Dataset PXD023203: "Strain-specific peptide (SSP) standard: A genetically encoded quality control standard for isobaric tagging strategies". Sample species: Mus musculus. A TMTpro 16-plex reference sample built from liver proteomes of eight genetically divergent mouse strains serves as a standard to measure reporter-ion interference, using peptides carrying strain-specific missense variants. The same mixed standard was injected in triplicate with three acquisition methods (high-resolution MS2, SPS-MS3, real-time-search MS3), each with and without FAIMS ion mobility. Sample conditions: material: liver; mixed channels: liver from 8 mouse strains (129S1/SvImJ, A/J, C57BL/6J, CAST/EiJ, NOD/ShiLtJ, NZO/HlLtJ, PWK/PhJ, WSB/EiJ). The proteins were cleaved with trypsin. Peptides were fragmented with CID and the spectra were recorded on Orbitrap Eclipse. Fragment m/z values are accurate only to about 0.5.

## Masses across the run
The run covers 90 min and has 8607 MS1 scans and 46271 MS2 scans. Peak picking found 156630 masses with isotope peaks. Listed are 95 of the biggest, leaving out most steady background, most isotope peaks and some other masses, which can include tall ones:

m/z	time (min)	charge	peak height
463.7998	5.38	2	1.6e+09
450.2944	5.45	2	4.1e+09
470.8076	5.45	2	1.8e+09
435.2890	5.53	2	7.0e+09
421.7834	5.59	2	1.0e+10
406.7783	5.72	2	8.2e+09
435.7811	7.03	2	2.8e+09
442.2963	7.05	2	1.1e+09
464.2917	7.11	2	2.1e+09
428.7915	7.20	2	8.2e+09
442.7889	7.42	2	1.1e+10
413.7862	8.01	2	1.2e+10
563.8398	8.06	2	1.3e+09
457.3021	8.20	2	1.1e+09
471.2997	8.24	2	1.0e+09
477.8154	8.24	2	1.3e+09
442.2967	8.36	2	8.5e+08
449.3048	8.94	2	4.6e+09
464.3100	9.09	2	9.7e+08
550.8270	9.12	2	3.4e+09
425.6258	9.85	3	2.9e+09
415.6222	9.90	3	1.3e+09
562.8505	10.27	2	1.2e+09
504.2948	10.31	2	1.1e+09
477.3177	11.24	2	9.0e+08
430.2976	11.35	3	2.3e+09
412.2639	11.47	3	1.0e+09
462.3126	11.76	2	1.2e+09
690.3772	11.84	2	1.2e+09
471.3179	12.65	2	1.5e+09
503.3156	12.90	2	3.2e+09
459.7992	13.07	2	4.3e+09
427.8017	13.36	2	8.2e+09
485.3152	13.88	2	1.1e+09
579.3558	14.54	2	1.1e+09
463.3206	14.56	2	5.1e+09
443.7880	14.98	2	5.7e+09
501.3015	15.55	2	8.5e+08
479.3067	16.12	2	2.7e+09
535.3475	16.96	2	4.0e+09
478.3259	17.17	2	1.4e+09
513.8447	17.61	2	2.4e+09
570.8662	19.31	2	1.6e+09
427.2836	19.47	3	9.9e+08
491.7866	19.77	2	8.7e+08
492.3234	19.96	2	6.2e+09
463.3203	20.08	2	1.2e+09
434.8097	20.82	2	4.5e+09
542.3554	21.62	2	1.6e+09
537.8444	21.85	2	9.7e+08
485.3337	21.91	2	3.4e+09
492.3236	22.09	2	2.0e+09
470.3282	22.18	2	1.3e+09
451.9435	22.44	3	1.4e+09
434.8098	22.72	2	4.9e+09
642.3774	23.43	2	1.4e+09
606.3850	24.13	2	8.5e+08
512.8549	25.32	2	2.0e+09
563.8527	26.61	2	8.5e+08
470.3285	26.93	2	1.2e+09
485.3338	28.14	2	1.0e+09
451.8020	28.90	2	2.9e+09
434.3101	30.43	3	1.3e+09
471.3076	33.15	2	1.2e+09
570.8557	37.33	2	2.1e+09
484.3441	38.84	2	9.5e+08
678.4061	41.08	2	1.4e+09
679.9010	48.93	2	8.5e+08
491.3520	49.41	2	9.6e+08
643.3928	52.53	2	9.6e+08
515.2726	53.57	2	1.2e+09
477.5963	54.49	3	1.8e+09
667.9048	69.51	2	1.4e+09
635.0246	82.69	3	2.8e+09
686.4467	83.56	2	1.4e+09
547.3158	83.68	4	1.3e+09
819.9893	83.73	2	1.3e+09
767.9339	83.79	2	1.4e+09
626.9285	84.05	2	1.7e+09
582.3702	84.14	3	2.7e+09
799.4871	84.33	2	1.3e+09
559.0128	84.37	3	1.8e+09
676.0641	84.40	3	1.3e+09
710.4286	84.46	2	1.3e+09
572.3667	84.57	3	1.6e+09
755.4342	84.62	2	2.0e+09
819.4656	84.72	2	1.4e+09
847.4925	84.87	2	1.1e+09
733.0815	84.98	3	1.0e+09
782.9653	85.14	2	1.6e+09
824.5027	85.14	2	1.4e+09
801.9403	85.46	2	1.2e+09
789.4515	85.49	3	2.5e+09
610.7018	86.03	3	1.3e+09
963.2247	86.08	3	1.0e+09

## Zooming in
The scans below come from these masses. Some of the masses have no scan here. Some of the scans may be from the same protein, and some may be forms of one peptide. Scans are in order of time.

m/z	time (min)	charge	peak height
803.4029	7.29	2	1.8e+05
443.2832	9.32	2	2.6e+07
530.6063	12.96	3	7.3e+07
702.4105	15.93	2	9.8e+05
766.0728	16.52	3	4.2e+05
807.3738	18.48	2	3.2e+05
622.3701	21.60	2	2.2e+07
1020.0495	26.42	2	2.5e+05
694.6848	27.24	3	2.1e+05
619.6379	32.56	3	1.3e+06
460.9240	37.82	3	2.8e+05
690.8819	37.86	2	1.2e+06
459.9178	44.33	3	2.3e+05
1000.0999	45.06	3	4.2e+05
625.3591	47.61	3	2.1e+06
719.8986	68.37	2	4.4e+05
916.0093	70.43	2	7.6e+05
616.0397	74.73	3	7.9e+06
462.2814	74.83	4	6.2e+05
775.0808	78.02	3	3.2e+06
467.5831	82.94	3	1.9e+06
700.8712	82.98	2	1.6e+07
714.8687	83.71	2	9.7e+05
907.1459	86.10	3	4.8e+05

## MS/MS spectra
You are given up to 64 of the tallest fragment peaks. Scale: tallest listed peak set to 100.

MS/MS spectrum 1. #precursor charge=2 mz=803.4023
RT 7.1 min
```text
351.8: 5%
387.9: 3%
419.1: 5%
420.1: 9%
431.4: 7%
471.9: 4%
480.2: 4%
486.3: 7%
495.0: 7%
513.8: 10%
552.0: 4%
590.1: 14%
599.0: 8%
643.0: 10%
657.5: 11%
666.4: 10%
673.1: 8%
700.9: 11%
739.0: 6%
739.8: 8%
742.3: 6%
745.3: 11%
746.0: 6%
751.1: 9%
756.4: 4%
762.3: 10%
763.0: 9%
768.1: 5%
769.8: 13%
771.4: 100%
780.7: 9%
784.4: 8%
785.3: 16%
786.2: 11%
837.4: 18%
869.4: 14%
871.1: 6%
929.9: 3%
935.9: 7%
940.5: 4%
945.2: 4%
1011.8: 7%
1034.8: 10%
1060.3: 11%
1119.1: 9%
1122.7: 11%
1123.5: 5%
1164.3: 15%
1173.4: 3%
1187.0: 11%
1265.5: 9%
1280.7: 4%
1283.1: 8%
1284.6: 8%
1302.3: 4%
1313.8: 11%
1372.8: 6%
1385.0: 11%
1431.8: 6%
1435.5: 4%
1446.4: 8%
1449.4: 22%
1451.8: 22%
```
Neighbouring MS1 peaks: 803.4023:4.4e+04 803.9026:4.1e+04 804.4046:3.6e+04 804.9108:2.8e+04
Assignments:
* 420.1 = b1
* 666.4 = y6
* 869.4 = b5
* 940.5 = b6
* 1011.8 = b7
* 1284.6 = b10-H2O
* 1431.8 = b11
Possible peptides:
#1 (tmtpro)-DNHVVAAGSM(ox)ER [90%]
From: Nicotinate-nucleotide pyrophosphorylase [carboxylating] (Qprt, Q91X91)

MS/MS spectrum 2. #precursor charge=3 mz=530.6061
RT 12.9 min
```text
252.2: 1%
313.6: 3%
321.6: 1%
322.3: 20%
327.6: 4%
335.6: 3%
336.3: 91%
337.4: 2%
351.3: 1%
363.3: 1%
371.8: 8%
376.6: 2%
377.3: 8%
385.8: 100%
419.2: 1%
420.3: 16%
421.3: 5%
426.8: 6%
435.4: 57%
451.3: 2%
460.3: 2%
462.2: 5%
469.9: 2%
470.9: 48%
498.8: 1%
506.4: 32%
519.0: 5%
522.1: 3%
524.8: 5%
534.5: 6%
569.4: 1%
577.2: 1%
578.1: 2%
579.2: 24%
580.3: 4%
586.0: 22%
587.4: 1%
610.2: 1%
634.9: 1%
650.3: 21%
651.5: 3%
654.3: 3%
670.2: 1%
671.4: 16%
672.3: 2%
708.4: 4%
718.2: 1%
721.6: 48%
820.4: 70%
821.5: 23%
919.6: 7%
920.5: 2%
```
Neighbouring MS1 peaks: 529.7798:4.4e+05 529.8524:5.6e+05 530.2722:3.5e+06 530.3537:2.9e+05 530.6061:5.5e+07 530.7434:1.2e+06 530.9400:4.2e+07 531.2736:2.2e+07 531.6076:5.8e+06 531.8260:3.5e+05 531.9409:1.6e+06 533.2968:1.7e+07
Assignments:
* 336.3 = b3²⁺
* 385.8 = b4²⁺
* 420.3 = b1
* 421.3 = b1 M+1
* 435.4 = y3 or b5²⁺
* 470.9 = b6²⁺
* 506.4 = b7²⁺ or a2
* 522.1 = y4
* 524.8 = precursor-H2O³⁺
* 579.2 = y5
* 580.3 = y5 M+1
* 586.0 = y11²⁺
* 650.3 = y6
* 651.5 = y6 M+1
* 654.3 = b3-NH3
* 671.4 = b3
* 672.3 = b3 M+1
* 708.4 = b11²⁺
* 820.4 = y8
* 821.5 = y8 M+1
* 919.6 = y9
* 920.5 = y9 M+1
Possible peptides:
#1 (tmtpro)-DNHVVAAGSMER [99%]
From: Nicotinate-nucleotide pyrophosphorylase [carboxylating] (Qprt, Q91X91)

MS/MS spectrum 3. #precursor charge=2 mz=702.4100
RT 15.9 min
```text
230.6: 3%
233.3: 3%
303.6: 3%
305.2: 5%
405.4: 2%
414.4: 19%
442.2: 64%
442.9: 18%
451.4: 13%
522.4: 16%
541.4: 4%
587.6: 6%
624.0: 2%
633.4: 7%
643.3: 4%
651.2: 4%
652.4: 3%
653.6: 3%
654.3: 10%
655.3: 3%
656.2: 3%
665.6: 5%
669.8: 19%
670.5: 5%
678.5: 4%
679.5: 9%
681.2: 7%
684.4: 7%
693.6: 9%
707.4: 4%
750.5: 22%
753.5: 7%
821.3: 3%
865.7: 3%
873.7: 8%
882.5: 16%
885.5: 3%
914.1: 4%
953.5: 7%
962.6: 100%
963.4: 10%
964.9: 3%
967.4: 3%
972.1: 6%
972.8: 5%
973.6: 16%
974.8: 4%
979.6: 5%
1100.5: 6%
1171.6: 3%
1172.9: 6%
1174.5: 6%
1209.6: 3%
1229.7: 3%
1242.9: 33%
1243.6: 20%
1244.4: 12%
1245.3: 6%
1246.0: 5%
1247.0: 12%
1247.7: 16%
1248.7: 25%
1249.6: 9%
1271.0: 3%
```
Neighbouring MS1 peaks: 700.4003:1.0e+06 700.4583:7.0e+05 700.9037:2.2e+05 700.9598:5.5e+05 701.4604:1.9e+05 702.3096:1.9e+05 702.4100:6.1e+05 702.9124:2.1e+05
Assignments:
* 414.4 = a1
* 442.2 = b1
* 451.4 = y1
* 522.4 = y2
* 633.4 = y3-H2O
* 654.3 = b3
* 655.3 = b3 M+1
* 693.6 = precursor-H2O²⁺
* 750.5 = y4
* 753.5 = b4
* 882.5 = b5
* 953.5 = b6
* 962.6 = y6
* 963.4 = y6 M+1
Possible peptides:
#1 (tmtpro)-HPDVEAK(tmtpro) [99%]
From: Cytochrome P450 2A12 (Cyp2a12, P56593)

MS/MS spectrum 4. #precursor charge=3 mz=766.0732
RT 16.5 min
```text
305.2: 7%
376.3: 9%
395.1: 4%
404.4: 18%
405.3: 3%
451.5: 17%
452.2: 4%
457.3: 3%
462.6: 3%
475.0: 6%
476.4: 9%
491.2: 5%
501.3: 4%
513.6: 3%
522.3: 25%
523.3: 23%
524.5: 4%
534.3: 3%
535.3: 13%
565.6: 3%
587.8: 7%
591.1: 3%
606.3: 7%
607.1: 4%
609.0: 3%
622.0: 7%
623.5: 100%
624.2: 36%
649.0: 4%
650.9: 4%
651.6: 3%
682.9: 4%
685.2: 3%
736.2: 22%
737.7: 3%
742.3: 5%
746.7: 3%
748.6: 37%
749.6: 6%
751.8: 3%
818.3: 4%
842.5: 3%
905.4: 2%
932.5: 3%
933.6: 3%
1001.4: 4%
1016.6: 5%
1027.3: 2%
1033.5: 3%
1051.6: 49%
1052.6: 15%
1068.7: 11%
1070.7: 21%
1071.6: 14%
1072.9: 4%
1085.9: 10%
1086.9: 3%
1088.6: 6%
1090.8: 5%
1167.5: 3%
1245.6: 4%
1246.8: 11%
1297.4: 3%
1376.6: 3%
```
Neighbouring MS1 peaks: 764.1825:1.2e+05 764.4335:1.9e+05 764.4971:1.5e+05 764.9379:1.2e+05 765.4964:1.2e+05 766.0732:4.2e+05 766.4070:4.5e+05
Assignments:
* 376.3 = b1
* 451.5 = y1
* 623.5 = b9²⁺
* 736.2 = b11²⁺
* 746.7 = y12²⁺
* 932.5 = y15²⁺
* 1051.6 = y8
* 1052.6 = y8 M+1
* 1245.6 = b9
Possible peptides:
#1 (tmtpro)-AGSREPVEDPQSGSSGK(tmtpro) [95%]
From: Leucine-rich repeat flightless-interacting protein 1 (Lrrfip1, Q3UZ39)

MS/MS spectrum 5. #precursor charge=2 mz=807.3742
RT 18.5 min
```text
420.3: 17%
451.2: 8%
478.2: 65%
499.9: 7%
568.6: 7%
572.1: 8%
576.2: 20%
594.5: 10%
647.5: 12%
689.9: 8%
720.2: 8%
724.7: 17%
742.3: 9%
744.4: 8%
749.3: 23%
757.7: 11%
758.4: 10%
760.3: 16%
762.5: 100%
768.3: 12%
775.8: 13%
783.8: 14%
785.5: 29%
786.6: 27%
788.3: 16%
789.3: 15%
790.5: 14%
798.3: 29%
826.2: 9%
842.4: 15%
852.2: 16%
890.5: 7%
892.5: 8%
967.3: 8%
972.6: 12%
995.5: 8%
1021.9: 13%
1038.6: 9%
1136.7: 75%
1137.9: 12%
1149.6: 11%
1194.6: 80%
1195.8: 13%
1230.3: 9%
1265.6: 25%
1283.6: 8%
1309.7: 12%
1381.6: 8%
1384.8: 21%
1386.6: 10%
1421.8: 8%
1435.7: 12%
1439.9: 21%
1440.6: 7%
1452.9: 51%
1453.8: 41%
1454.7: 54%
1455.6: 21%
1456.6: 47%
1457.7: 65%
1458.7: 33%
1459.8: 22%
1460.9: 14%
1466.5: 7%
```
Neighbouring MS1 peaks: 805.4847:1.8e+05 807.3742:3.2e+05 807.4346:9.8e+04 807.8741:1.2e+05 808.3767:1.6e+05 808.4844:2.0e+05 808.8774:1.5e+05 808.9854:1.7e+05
Assignments:
* 420.3 = b1
* 478.2 = y4
* 647.5 = b3
* 744.4 = b4-H2O
* 762.5 = b4
* 798.3 = precursor-H2O²⁺
* 890.5 = b5
* 967.3 = y8
* 1136.7 = b7
* 1194.6 = y10
* 1265.6 = b8
* 1421.8 = b10-H2O
* 1439.9 = b10
Possible peptides:
#1 (tmtpro)-DINDQMDESSR [99%]
From: Pleckstrin homology-like domain family B member 2 (Phldb2, Q8K1N2)

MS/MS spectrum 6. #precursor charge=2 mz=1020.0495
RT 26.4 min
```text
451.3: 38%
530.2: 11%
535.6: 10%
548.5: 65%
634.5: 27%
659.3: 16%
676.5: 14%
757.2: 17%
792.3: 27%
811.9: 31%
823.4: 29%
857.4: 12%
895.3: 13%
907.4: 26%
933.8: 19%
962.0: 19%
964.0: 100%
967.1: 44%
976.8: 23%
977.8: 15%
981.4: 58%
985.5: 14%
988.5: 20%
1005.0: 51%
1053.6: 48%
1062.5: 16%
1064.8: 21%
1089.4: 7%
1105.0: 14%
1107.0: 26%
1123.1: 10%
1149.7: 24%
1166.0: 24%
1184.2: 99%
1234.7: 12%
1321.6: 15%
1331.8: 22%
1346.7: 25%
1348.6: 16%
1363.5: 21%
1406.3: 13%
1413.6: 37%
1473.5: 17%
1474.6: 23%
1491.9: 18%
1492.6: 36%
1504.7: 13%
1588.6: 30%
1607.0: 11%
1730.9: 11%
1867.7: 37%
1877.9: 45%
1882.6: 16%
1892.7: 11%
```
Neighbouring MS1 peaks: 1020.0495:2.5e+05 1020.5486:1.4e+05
Assignments:
* 451.3 = y1
* 535.6 = b2
* 548.5 = y2
* 676.5 = y3
* 933.8 = y5
* 1062.5 = y6
* 1089.4 = b7-NH3
* 1149.7 = y7
* 1234.7 = b8
* 1346.7 = b9-NH3
* 1474.6 = b10-NH3
* 1491.9 = b10
* 1504.7 = y10
* 1588.6 = b11
Possible peptides:
#1 (tmtpro)-ETLQNSEQEQPK(tmtpro) [99%]
From: Leucine-rich repeat flightless-interacting protein 1 (Lrrfip1, Q3UZ39)

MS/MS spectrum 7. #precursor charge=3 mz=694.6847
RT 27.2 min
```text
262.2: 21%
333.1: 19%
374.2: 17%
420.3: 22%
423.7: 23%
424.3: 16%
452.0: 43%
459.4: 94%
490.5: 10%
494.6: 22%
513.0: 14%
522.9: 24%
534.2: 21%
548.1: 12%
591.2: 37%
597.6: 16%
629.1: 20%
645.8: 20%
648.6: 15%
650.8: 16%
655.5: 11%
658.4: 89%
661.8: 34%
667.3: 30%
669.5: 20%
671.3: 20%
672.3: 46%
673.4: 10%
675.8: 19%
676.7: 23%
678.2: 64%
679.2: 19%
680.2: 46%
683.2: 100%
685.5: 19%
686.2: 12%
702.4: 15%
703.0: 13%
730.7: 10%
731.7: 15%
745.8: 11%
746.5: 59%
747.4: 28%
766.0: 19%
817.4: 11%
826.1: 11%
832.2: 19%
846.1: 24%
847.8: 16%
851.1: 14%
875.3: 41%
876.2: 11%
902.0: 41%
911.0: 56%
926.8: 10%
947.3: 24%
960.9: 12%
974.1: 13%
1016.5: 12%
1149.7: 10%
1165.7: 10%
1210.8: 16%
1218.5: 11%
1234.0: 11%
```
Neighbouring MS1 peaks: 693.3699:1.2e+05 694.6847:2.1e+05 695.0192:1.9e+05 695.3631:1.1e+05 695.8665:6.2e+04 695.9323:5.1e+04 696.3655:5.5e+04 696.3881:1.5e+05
Assignments:
* 262.2 = y2
* 333.1 = y3
* 420.3 = y4
* 459.4 = b7²⁺
* 534.2 = y5
* 548.1 = y11²⁺
* 591.2 = y6
* 658.4 = b11-H2O²⁺ or b4-H2O
* 667.3 = b11²⁺
* 678.2 = y7
* 679.2 = y7 M+1
* 703.0 = b12²⁺
* 746.5 = b13²⁺
* 766.0 = b14-H2O²⁺
* 832.2 = b15²⁺
* 875.3 = b16²⁺
* 902.0 = b17-H2O²⁺
* 911.0 = b17²⁺
* 1165.7 = y12
Possible peptides:
#1 (tmtpro)-AQTAAVAAEDTASGNSASR [99%]
From: 3'-5' exoribonuclease HELZ2 (Helz2, E9QAM5)

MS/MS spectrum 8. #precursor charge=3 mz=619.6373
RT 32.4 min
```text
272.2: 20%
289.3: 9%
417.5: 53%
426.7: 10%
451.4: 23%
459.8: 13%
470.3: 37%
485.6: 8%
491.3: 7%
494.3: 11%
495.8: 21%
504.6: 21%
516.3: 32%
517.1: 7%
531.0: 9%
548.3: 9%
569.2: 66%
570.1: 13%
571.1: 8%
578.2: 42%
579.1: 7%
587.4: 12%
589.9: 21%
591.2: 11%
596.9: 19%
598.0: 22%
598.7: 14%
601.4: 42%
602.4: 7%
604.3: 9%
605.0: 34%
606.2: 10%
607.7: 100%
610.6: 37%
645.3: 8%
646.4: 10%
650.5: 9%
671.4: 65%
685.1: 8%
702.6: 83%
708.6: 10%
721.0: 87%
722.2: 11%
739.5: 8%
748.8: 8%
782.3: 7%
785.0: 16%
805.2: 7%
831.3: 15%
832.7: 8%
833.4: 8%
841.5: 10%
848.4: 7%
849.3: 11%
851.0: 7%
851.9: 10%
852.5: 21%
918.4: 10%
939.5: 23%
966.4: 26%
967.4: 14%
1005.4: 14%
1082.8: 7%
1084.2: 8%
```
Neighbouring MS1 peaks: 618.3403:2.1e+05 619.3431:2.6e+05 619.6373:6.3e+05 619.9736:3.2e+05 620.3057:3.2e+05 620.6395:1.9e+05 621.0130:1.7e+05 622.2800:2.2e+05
Assignments:
* 272.2 = y2-NH3
* 289.3 = y2
* 417.5 = y3
* 459.8 = y8²⁺
* 516.3 = y4
* 517.1 = y4 M+1
* 578.2 = b8²⁺
* 598.0 = b9-H2O²⁺
* 645.3 = y5
* 671.4 = b10²⁺
* 702.6 = y6
* 721.0 = b11²⁺
* 739.5 = b4
* 785.0 = b12²⁺
* 831.3 = y7
* 852.5 = b5
* 918.4 = y8
* 939.5 = b6
* 1005.4 = y9
Possible peptides:
#1 (tmtpro)-EMSSLSSEGEVQNR [99%]
From: ATP-binding cassette sub-family C member 3 (Abcc3, B2RX12)

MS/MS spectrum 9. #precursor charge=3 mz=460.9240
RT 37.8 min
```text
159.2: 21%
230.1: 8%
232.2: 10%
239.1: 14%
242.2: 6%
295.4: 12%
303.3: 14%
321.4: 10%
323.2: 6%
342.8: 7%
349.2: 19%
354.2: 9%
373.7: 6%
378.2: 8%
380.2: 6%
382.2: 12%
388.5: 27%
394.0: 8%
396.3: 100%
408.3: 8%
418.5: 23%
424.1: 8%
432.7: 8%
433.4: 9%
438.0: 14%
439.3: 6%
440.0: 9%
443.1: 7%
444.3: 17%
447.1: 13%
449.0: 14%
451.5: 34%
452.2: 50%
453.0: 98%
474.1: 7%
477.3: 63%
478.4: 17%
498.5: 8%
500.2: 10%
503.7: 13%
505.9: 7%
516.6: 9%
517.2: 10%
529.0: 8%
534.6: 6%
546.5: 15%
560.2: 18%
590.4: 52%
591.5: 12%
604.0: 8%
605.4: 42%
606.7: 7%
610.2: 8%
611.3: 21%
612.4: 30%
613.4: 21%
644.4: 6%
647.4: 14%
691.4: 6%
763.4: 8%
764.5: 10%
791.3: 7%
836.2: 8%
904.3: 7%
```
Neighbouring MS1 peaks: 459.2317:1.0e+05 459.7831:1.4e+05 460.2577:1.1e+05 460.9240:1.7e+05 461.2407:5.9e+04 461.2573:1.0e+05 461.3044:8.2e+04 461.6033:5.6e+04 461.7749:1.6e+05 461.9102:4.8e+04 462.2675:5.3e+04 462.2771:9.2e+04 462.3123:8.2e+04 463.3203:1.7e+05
Assignments:
* 159.2 = Imm-W
* 239.1 = y4²⁺
* 349.2 = y3
* 378.2 = a1
* 396.3 = b4²⁺
* 453.0 = b5²⁺
* 477.3 = y4
* 478.4 = y4 M+1
* 517.2 = b6²⁺ or b2-NH3
* 560.2 = b7²⁺
* 590.4 = y5
* 591.5 = y5 M+1
* 604.0 = b8²⁺
* 605.4 = b3
* 791.3 = b4
Possible peptides:
#1 (tmtpro)-TQAWLQSSR [99%]
From: Apolipoprotein C-IV (Apoc4, Q61268)

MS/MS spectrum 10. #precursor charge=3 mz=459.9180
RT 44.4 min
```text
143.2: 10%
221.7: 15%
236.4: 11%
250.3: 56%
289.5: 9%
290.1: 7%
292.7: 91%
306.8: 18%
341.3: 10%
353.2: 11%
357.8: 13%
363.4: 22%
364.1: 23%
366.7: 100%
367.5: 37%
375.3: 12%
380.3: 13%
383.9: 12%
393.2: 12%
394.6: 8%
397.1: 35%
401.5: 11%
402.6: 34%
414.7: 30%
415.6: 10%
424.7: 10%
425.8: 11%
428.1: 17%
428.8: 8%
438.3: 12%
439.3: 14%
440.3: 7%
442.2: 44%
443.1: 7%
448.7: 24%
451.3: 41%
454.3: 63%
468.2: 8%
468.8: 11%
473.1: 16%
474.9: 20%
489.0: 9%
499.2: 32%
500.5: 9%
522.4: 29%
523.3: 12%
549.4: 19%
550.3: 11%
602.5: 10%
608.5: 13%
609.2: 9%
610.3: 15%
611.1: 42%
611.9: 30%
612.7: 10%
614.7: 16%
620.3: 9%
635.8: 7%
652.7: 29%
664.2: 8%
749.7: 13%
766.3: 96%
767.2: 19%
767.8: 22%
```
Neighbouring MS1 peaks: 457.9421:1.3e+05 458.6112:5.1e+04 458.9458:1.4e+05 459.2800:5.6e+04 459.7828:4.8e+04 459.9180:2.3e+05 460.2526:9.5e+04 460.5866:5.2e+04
Assignments:
* 221.7 = b1²⁺
* 250.3 = b2²⁺
* 306.8 = b3²⁺
* 383.9 = y6²⁺
* 442.2 = b1
* 443.1 = b1 M+1
* 468.8 = y8²⁺
* 489.0 = b6²⁺
* 499.2 = b2
* 549.4 = y4
* 602.5 = b8²⁺
* 766.3 = y6
* 767.2 = y6 M+1
Possible peptides:
#1 (tmtpro)-HGINCFINR [99%]
From: T-complex protein 1 subunit beta (Cct2, P80314)

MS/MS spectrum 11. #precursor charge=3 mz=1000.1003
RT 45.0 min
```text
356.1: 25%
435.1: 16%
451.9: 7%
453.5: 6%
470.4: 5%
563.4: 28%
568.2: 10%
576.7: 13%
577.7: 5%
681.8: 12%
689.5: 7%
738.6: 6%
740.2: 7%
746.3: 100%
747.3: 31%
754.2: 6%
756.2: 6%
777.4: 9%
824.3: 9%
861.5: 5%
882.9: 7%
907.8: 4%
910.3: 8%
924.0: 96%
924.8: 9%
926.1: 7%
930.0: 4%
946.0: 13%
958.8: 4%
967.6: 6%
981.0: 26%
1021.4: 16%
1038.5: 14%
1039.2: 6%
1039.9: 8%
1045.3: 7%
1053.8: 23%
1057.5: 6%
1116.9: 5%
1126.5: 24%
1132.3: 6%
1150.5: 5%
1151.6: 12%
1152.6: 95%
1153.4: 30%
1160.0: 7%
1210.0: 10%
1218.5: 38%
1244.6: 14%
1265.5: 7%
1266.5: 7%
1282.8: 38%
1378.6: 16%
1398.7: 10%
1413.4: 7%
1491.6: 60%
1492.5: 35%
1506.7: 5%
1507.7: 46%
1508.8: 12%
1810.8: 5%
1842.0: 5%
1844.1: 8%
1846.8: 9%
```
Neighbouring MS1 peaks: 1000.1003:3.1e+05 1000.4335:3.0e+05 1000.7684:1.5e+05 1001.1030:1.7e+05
Assignments:
* 435.1 = y3
* 563.4 = y4
* 746.3 = y12²⁺
* 777.4 = y6
* 924.0 = y15²⁺
* 924.8 = b13²⁺
* 981.0 = y16²⁺
* 1021.4 = y8
* 1038.5 = b6
* 1045.3 = y17²⁺
* 1126.5 = y18²⁺
* 1150.5 = y9
* 1152.6 = b7
* 1153.4 = b7 M+1
* 1160.0 = b17-H2O²⁺
* 1210.0 = b18-H2O²⁺ or b18-NH3²⁺
* 1218.5 = b18²⁺
* 1265.5 = y10
* 1282.8 = b19²⁺
* 1378.6 = b9
* 1491.6 = y12
* 1492.5 = y12 M+1
* 1507.7 = b10
* 1508.8 = b10 M+1
* 1846.8 = y15
Possible peptides:
#1 (tmtpro)-NNDVYQNPEEPEDEDEDVQMER [99%]
From: ABC-type organic anion transporter ABCA8B (Abca8b, Q8K440)

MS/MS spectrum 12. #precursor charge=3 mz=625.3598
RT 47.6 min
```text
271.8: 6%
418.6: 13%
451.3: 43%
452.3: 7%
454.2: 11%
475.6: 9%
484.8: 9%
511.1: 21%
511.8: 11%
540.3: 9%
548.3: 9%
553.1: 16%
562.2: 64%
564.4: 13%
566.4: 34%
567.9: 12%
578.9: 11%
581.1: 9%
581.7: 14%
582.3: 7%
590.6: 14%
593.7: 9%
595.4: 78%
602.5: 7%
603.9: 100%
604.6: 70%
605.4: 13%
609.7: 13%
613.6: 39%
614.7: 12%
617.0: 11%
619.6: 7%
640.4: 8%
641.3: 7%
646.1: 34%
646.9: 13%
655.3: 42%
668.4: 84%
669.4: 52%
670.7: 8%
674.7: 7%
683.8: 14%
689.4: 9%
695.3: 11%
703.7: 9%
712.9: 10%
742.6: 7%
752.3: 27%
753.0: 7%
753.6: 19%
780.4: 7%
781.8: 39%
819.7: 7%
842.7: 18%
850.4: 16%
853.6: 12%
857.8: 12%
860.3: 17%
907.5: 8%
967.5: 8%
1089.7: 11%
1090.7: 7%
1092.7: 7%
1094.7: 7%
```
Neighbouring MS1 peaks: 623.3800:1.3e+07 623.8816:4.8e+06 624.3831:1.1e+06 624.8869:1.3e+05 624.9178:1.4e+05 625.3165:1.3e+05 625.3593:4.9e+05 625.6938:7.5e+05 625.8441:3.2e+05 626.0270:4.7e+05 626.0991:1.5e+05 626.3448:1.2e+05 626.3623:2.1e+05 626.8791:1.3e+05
Assignments:
* 451.3 = y1
* 452.3 = y1 M+1
* 454.2 = b6²⁺
* 548.3 = y2-H2O
* 562.2 = b8²⁺
* 566.4 = y2
* 590.6 = b9²⁺
* 603.9 = y9²⁺
* 619.6 = precursor-H2O³⁺
* 640.4 = a3
* 655.3 = b10²⁺
* 668.4 = b3
* 695.3 = y3
* 752.3 = y4
* 853.6 = y5
* 907.5 = b6
* 967.5 = y6
Possible peptides:
#1 (tmtpro)-HLIPAANTGES(fo)K(tmtpro) [90%]
From: 14-3-3 protein epsilon (Ywhae, P62259)

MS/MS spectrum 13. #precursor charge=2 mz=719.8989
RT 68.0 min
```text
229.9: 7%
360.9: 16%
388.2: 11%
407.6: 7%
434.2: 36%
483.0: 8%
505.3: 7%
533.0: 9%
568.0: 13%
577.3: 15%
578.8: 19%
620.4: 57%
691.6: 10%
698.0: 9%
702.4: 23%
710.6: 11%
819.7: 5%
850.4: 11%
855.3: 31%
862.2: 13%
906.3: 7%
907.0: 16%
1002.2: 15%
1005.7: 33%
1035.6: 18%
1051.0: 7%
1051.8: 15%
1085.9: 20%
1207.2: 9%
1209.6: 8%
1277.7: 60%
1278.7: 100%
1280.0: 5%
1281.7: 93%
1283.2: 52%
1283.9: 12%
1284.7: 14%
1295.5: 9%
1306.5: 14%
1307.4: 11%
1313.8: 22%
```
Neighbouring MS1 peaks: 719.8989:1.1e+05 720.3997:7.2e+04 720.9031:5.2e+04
Assignments:
* 360.9 = y6²⁺
* 434.2 = b1
* 505.3 = a2
* 620.4 = b3
* 691.6 = a4
* 702.4 = y6-H2O or b4-NH3
* 819.7 = y7
* 850.4 = b5
* 906.3 = y8
* 1005.7 = y9
Possible peptides:
#1 (tmtpro)-EVSVMAETIR [98%]
From: 3'-5' exoribonuclease HELZ2 (Helz2, E9QAM5)

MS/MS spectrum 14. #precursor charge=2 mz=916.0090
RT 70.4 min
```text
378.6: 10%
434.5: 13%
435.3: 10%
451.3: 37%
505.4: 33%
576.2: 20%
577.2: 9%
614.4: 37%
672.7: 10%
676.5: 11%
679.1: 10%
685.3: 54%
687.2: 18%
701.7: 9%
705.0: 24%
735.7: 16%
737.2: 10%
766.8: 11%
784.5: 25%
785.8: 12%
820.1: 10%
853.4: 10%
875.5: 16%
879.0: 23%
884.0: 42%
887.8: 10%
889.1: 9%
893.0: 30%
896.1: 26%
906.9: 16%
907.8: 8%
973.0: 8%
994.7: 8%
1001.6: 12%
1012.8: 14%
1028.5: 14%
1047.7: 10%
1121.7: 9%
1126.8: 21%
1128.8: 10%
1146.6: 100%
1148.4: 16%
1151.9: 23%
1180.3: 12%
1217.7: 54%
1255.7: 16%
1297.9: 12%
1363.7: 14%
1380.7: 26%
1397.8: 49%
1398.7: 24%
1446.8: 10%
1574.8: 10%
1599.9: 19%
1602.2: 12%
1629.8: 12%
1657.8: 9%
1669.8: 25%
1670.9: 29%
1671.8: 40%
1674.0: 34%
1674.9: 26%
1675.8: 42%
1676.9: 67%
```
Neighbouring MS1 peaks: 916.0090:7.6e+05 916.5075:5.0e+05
Assignments:
* 451.3 = y1
* 505.4 = b2
* 614.4 = y2
* 685.3 = y3
* 784.5 = y4
* 1012.8 = y6
* 1146.6 = b8
* 1217.7 = b9
* 1255.7 = y8
* 1363.7 = b10-NH3
* 1380.7 = b10
* 1397.8 = y10
* 1398.7 = y10 M+1
Possible peptides:
#1 (tmtpro)-EAAENS(fo)LVAYK(tmtpro) [65%]
#2 something else [35%]
From: 14-3-3 protein epsilon (Ywhae, P62259), if the peptide is right

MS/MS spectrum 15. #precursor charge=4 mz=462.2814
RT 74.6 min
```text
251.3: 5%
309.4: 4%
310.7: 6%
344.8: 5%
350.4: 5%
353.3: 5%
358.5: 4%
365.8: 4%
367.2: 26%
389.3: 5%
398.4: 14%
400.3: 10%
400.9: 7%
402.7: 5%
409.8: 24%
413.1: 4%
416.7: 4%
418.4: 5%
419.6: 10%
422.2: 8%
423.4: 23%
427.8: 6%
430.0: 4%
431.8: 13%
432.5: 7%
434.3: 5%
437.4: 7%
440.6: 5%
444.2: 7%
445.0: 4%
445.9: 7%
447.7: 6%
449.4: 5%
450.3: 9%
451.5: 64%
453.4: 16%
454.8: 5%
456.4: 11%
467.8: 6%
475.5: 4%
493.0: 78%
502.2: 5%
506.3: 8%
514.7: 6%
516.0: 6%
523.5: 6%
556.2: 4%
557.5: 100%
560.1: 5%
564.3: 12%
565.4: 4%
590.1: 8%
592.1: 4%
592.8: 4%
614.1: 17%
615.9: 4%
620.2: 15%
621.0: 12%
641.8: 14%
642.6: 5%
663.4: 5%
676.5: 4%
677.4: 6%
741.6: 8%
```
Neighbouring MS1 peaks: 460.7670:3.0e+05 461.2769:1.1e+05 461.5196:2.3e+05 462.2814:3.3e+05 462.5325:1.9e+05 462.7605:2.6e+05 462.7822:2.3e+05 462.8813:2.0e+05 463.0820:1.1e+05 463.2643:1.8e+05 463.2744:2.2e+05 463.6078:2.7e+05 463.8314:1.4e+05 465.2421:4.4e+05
Assignments:
* 409.8 = y8³⁺
* 431.8 = b6²⁺
* 449.4 = b2
* 451.5 = y1
* 493.0 = y6²⁺
* 506.3 = b3
* 557.5 = y7²⁺
* 564.3 = y2
* 565.4 = y2 M+1
* 614.1 = y8²⁺
* 620.2 = b4
* 641.8 = b10²⁺
* 663.4 = y3
Possible peptides:
#1 (tmtpro)-GSGNLEAIHVIK(tmtpro) [99%]
From: T-complex protein 1 subunit beta (Cct2, P80314)

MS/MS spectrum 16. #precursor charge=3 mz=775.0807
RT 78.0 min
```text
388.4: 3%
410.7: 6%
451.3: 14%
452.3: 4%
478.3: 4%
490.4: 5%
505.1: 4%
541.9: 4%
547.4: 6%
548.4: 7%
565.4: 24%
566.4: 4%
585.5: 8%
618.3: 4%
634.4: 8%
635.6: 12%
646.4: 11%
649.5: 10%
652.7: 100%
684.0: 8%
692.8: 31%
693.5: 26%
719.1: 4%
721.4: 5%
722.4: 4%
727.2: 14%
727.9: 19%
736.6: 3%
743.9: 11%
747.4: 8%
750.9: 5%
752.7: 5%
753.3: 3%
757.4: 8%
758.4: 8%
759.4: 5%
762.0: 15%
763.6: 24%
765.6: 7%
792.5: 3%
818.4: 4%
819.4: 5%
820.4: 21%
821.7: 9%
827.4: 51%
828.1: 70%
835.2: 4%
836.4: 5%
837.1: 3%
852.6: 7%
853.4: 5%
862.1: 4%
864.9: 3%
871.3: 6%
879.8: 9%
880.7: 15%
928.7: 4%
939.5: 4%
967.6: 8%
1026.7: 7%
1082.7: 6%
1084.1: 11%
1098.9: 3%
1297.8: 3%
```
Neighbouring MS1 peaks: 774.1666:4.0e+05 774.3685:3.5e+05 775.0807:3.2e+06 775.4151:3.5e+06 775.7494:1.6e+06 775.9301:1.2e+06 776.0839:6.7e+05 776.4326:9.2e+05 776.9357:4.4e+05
Assignments:
* 451.3 = y1
* 452.3 = y1 M+1
* 547.4 = y2-H2O
* 548.4 = y2-NH3
* 565.4 = y2
* 566.4 = y2 M+1
* 585.5 = b8²⁺
* 634.4 = y3-H2O
* 649.5 = b9²⁺
* 652.7 = y3
* 684.0 = b10-H2O²⁺
* 692.8 = b10²⁺
* 721.4 = b4
* 727.2 = b11-H2O²⁺
* 736.6 = b11²⁺
* 747.4 = y4-H2O
* 752.7 = y11²⁺
* 765.6 = y4
* 820.4 = b5
* 827.4 = b13-H2O²⁺
* 836.4 = b13²⁺
* 852.6 = y5
* 853.4 = y5 M+1
* 879.8 = b14²⁺
* 967.6 = b6
* 1026.7 = y7
* 1082.7 = b7
* 1297.8 = b9
Possible peptides:
#1 (tmtpro)-ESSLVFDSQSSSISNK(tmtpro) [99%]
From: Aminopeptidase N (Anpep, P97449)

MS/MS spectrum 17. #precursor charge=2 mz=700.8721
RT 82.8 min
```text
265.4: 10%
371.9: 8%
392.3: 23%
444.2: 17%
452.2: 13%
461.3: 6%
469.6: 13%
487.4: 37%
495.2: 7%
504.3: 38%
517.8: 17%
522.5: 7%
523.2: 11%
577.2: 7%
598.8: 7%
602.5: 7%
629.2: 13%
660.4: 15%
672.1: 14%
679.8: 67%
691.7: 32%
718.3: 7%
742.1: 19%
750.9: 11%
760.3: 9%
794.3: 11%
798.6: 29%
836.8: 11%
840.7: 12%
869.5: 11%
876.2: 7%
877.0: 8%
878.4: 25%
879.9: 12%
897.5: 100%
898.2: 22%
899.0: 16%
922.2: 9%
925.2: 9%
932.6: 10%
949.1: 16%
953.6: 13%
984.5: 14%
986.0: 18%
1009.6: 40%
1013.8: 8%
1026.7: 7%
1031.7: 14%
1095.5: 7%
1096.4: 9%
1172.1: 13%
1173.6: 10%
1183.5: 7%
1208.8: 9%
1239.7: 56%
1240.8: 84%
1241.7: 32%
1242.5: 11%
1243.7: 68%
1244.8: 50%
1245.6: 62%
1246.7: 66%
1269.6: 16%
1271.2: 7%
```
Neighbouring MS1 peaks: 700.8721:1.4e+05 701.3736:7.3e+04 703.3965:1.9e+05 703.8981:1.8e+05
Assignments:
* 392.3 = b1
* 495.2 = a2
* 504.3 = y4
* 523.2 = b2
* 660.4 = y6
* 691.7 = precursor-H2O²⁺
* 798.6 = b5
* 878.4 = y8
* 897.5 = b6
* 1009.6 = y9
* 1095.5 = b8
* 1208.8 = b9-H2O
Possible peptides:
#1 (tmtpro)-SMFAGVPTMR [99%]
From: Surfeit locus protein 4 (Surf4, Q64310)

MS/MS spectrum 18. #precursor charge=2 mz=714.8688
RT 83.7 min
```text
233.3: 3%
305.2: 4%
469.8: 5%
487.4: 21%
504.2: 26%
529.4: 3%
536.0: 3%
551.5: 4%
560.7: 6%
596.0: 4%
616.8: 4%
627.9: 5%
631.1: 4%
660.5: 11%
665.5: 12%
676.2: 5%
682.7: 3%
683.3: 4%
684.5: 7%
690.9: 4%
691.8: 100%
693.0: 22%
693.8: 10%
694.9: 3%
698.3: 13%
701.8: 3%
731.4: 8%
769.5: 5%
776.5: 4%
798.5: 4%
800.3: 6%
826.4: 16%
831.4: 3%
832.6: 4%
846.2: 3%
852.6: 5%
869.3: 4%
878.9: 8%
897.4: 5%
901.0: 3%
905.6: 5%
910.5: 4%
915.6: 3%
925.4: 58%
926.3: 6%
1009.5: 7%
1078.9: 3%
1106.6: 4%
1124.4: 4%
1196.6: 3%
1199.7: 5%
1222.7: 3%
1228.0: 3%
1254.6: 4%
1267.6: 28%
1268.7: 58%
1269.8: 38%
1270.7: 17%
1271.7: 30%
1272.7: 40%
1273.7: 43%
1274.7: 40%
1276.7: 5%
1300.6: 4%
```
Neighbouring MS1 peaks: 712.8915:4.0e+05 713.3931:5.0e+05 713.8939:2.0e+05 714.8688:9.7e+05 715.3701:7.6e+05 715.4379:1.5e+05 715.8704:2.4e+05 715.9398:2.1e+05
Compared with scan 17, the neutral mass is about 27.99 Da heavier. The peaks in common include scan 17's y4, y6 and y9. Moved by the same mass: scan 17's b5 to 826.4, b6 to 925.4.
Assignments:
* 487.4 = y4-NH3
* 504.2 = y4
* 660.5 = y6
* 698.3 = b3
* 731.4 = y7
* 826.4 = b5
* 897.4 = a6
* 925.4 = b6
* 926.3 = b6 M+1
* 1009.5 = y9
* 1254.6 = b9
Possible peptides:
#1 (tmtpro)-S(fo)MFAGVPTMR [90%]
From: Surfeit locus protein 4 (Surf4, Q64310)

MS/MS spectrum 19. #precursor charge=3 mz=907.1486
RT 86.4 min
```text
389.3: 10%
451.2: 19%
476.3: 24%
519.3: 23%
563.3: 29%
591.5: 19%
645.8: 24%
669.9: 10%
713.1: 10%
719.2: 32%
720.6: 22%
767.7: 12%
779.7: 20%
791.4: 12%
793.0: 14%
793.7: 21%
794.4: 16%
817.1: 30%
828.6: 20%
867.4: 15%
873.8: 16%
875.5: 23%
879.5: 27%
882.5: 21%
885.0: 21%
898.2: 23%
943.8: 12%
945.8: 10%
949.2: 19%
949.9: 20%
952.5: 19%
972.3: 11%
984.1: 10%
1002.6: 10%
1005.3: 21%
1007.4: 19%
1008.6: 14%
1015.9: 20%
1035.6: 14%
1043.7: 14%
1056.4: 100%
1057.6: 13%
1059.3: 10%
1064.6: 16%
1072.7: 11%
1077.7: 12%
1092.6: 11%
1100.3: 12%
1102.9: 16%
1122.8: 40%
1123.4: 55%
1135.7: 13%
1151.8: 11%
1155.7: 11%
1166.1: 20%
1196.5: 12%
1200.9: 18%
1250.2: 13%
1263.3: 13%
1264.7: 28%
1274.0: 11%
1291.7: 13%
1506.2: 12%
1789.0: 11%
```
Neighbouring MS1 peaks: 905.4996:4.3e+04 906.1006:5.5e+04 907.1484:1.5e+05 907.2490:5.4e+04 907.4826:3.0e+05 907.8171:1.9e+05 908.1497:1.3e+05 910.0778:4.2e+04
Assignments:
* 389.3 = y3
* 476.3 = y4
* 591.5 = y5
* 719.2 = b10²⁺
* 791.4 = y7
* 793.0 = b11²⁺
* 828.6 = b12²⁺
* 1007.4 = y9
* 1008.6 = y9 M+1
* 1015.9 = b16²⁺
* 1056.4 = b17-H2O²⁺
* 1064.6 = y10
* 1122.8 = b18²⁺
* 1135.7 = y11
* 1166.1 = b19²⁺
Possible peptides:
#1 (tmtpro)-NLVMTSLNLFFAGSETVS(fo)STLR [20%]
#2 (tmtpro)-NLVMTSLNLFFAGSET(fo)VSSTLR [15%]
#3 something else [65%]
The fragments leave the site open.
From: Cytochrome P450 2A12 (Cyp2a12, P56593), if the peptide is right

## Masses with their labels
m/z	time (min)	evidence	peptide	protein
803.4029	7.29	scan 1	(tmtpro)-DNHVVAAGSM(ox)ER	Qprt
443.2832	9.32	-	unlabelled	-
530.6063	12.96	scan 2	(tmtpro)-DNHVVAAGSMER	Qprt
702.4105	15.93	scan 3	(tmtpro)-HPDVEAK(tmtpro)	Cyp2a12
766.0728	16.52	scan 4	(tmtpro)-AGSREPVEDPQSGSSGK(tmtpro)	Lrrfip1
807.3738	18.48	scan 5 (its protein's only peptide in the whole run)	(tmtpro)-DINDQMDESSR	Phldb2 (rests on one peptide)
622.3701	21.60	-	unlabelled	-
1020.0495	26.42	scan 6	(tmtpro)-ETLQNSEQEQPK(tmtpro)	Lrrfip1
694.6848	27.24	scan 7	(tmtpro)-AQTAAVAAEDTASGNSASR	Helz2
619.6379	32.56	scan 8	(tmtpro)-EMSSLSSEGEVQNR	Abcc3
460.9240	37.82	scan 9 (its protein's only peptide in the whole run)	(tmtpro)-TQAWLQSSR	Apoc4 (rests on one peptide)
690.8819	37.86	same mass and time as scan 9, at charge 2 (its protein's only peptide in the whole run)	(tmtpro)-TQAWLQSSR	Apoc4 (rests on one peptide)
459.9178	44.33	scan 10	(tmtpro)-HGINCFINR	Cct2
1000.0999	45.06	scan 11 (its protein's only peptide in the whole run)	(tmtpro)-NNDVYQNPEEPEDEDEDVQMER	Abca8b (rests on one peptide)
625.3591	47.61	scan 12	(tmtpro)-HLIPAANTGES(fo)K(tmtpro)	Ywhae
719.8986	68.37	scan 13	(tmtpro)-EVSVMAETIR	Helz2
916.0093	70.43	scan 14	(tmtpro)-EAAENS(fo)LVAYK(tmtpro) (uncertain)	Ywhae, if the peptide is right
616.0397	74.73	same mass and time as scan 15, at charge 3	(tmtpro)-GSGNLEAIHVIK(tmtpro)	Cct2
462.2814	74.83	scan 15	(tmtpro)-GSGNLEAIHVIK(tmtpro)	Cct2
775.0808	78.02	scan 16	(tmtpro)-ESSLVFDSQSSSISNK(tmtpro)	Anpep
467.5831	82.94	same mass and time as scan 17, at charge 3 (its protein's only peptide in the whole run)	(tmtpro)-SMFAGVPTMR	Surf4 (rests on one peptide)
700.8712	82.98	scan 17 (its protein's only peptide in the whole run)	(tmtpro)-SMFAGVPTMR	Surf4 (rests on one peptide)
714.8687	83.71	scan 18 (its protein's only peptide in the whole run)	(tmtpro)-S(fo)MFAGVPTMR	Surf4 (rests on one peptide)
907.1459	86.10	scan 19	(tmtpro)-NLVMTSLNLFFAGSETVS(fo)STLR (only a guess)	Cyp2a12, if the peptide is right

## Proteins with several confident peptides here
- Scans 4 and 6: 2 peptides of Leucine-rich repeat flightless-interacting protein 1 (Lrrfip1, Q3UZ39). These scans cover residues 260-271 and 612-628 of its 729 residues.
- Scans 7 and 13: 2 peptides of 3'-5' exoribonuclease HELZ2 (Helz2, E9QAM5). These scans cover residues 398-407 and 1252-1270 of its 2947 residues.
- Scans 10 and 15: 2 peptides of T-complex protein 1 subunit beta (Cct2, P80314). These scans cover residues 192-203 and 285-293 of its 535 residues.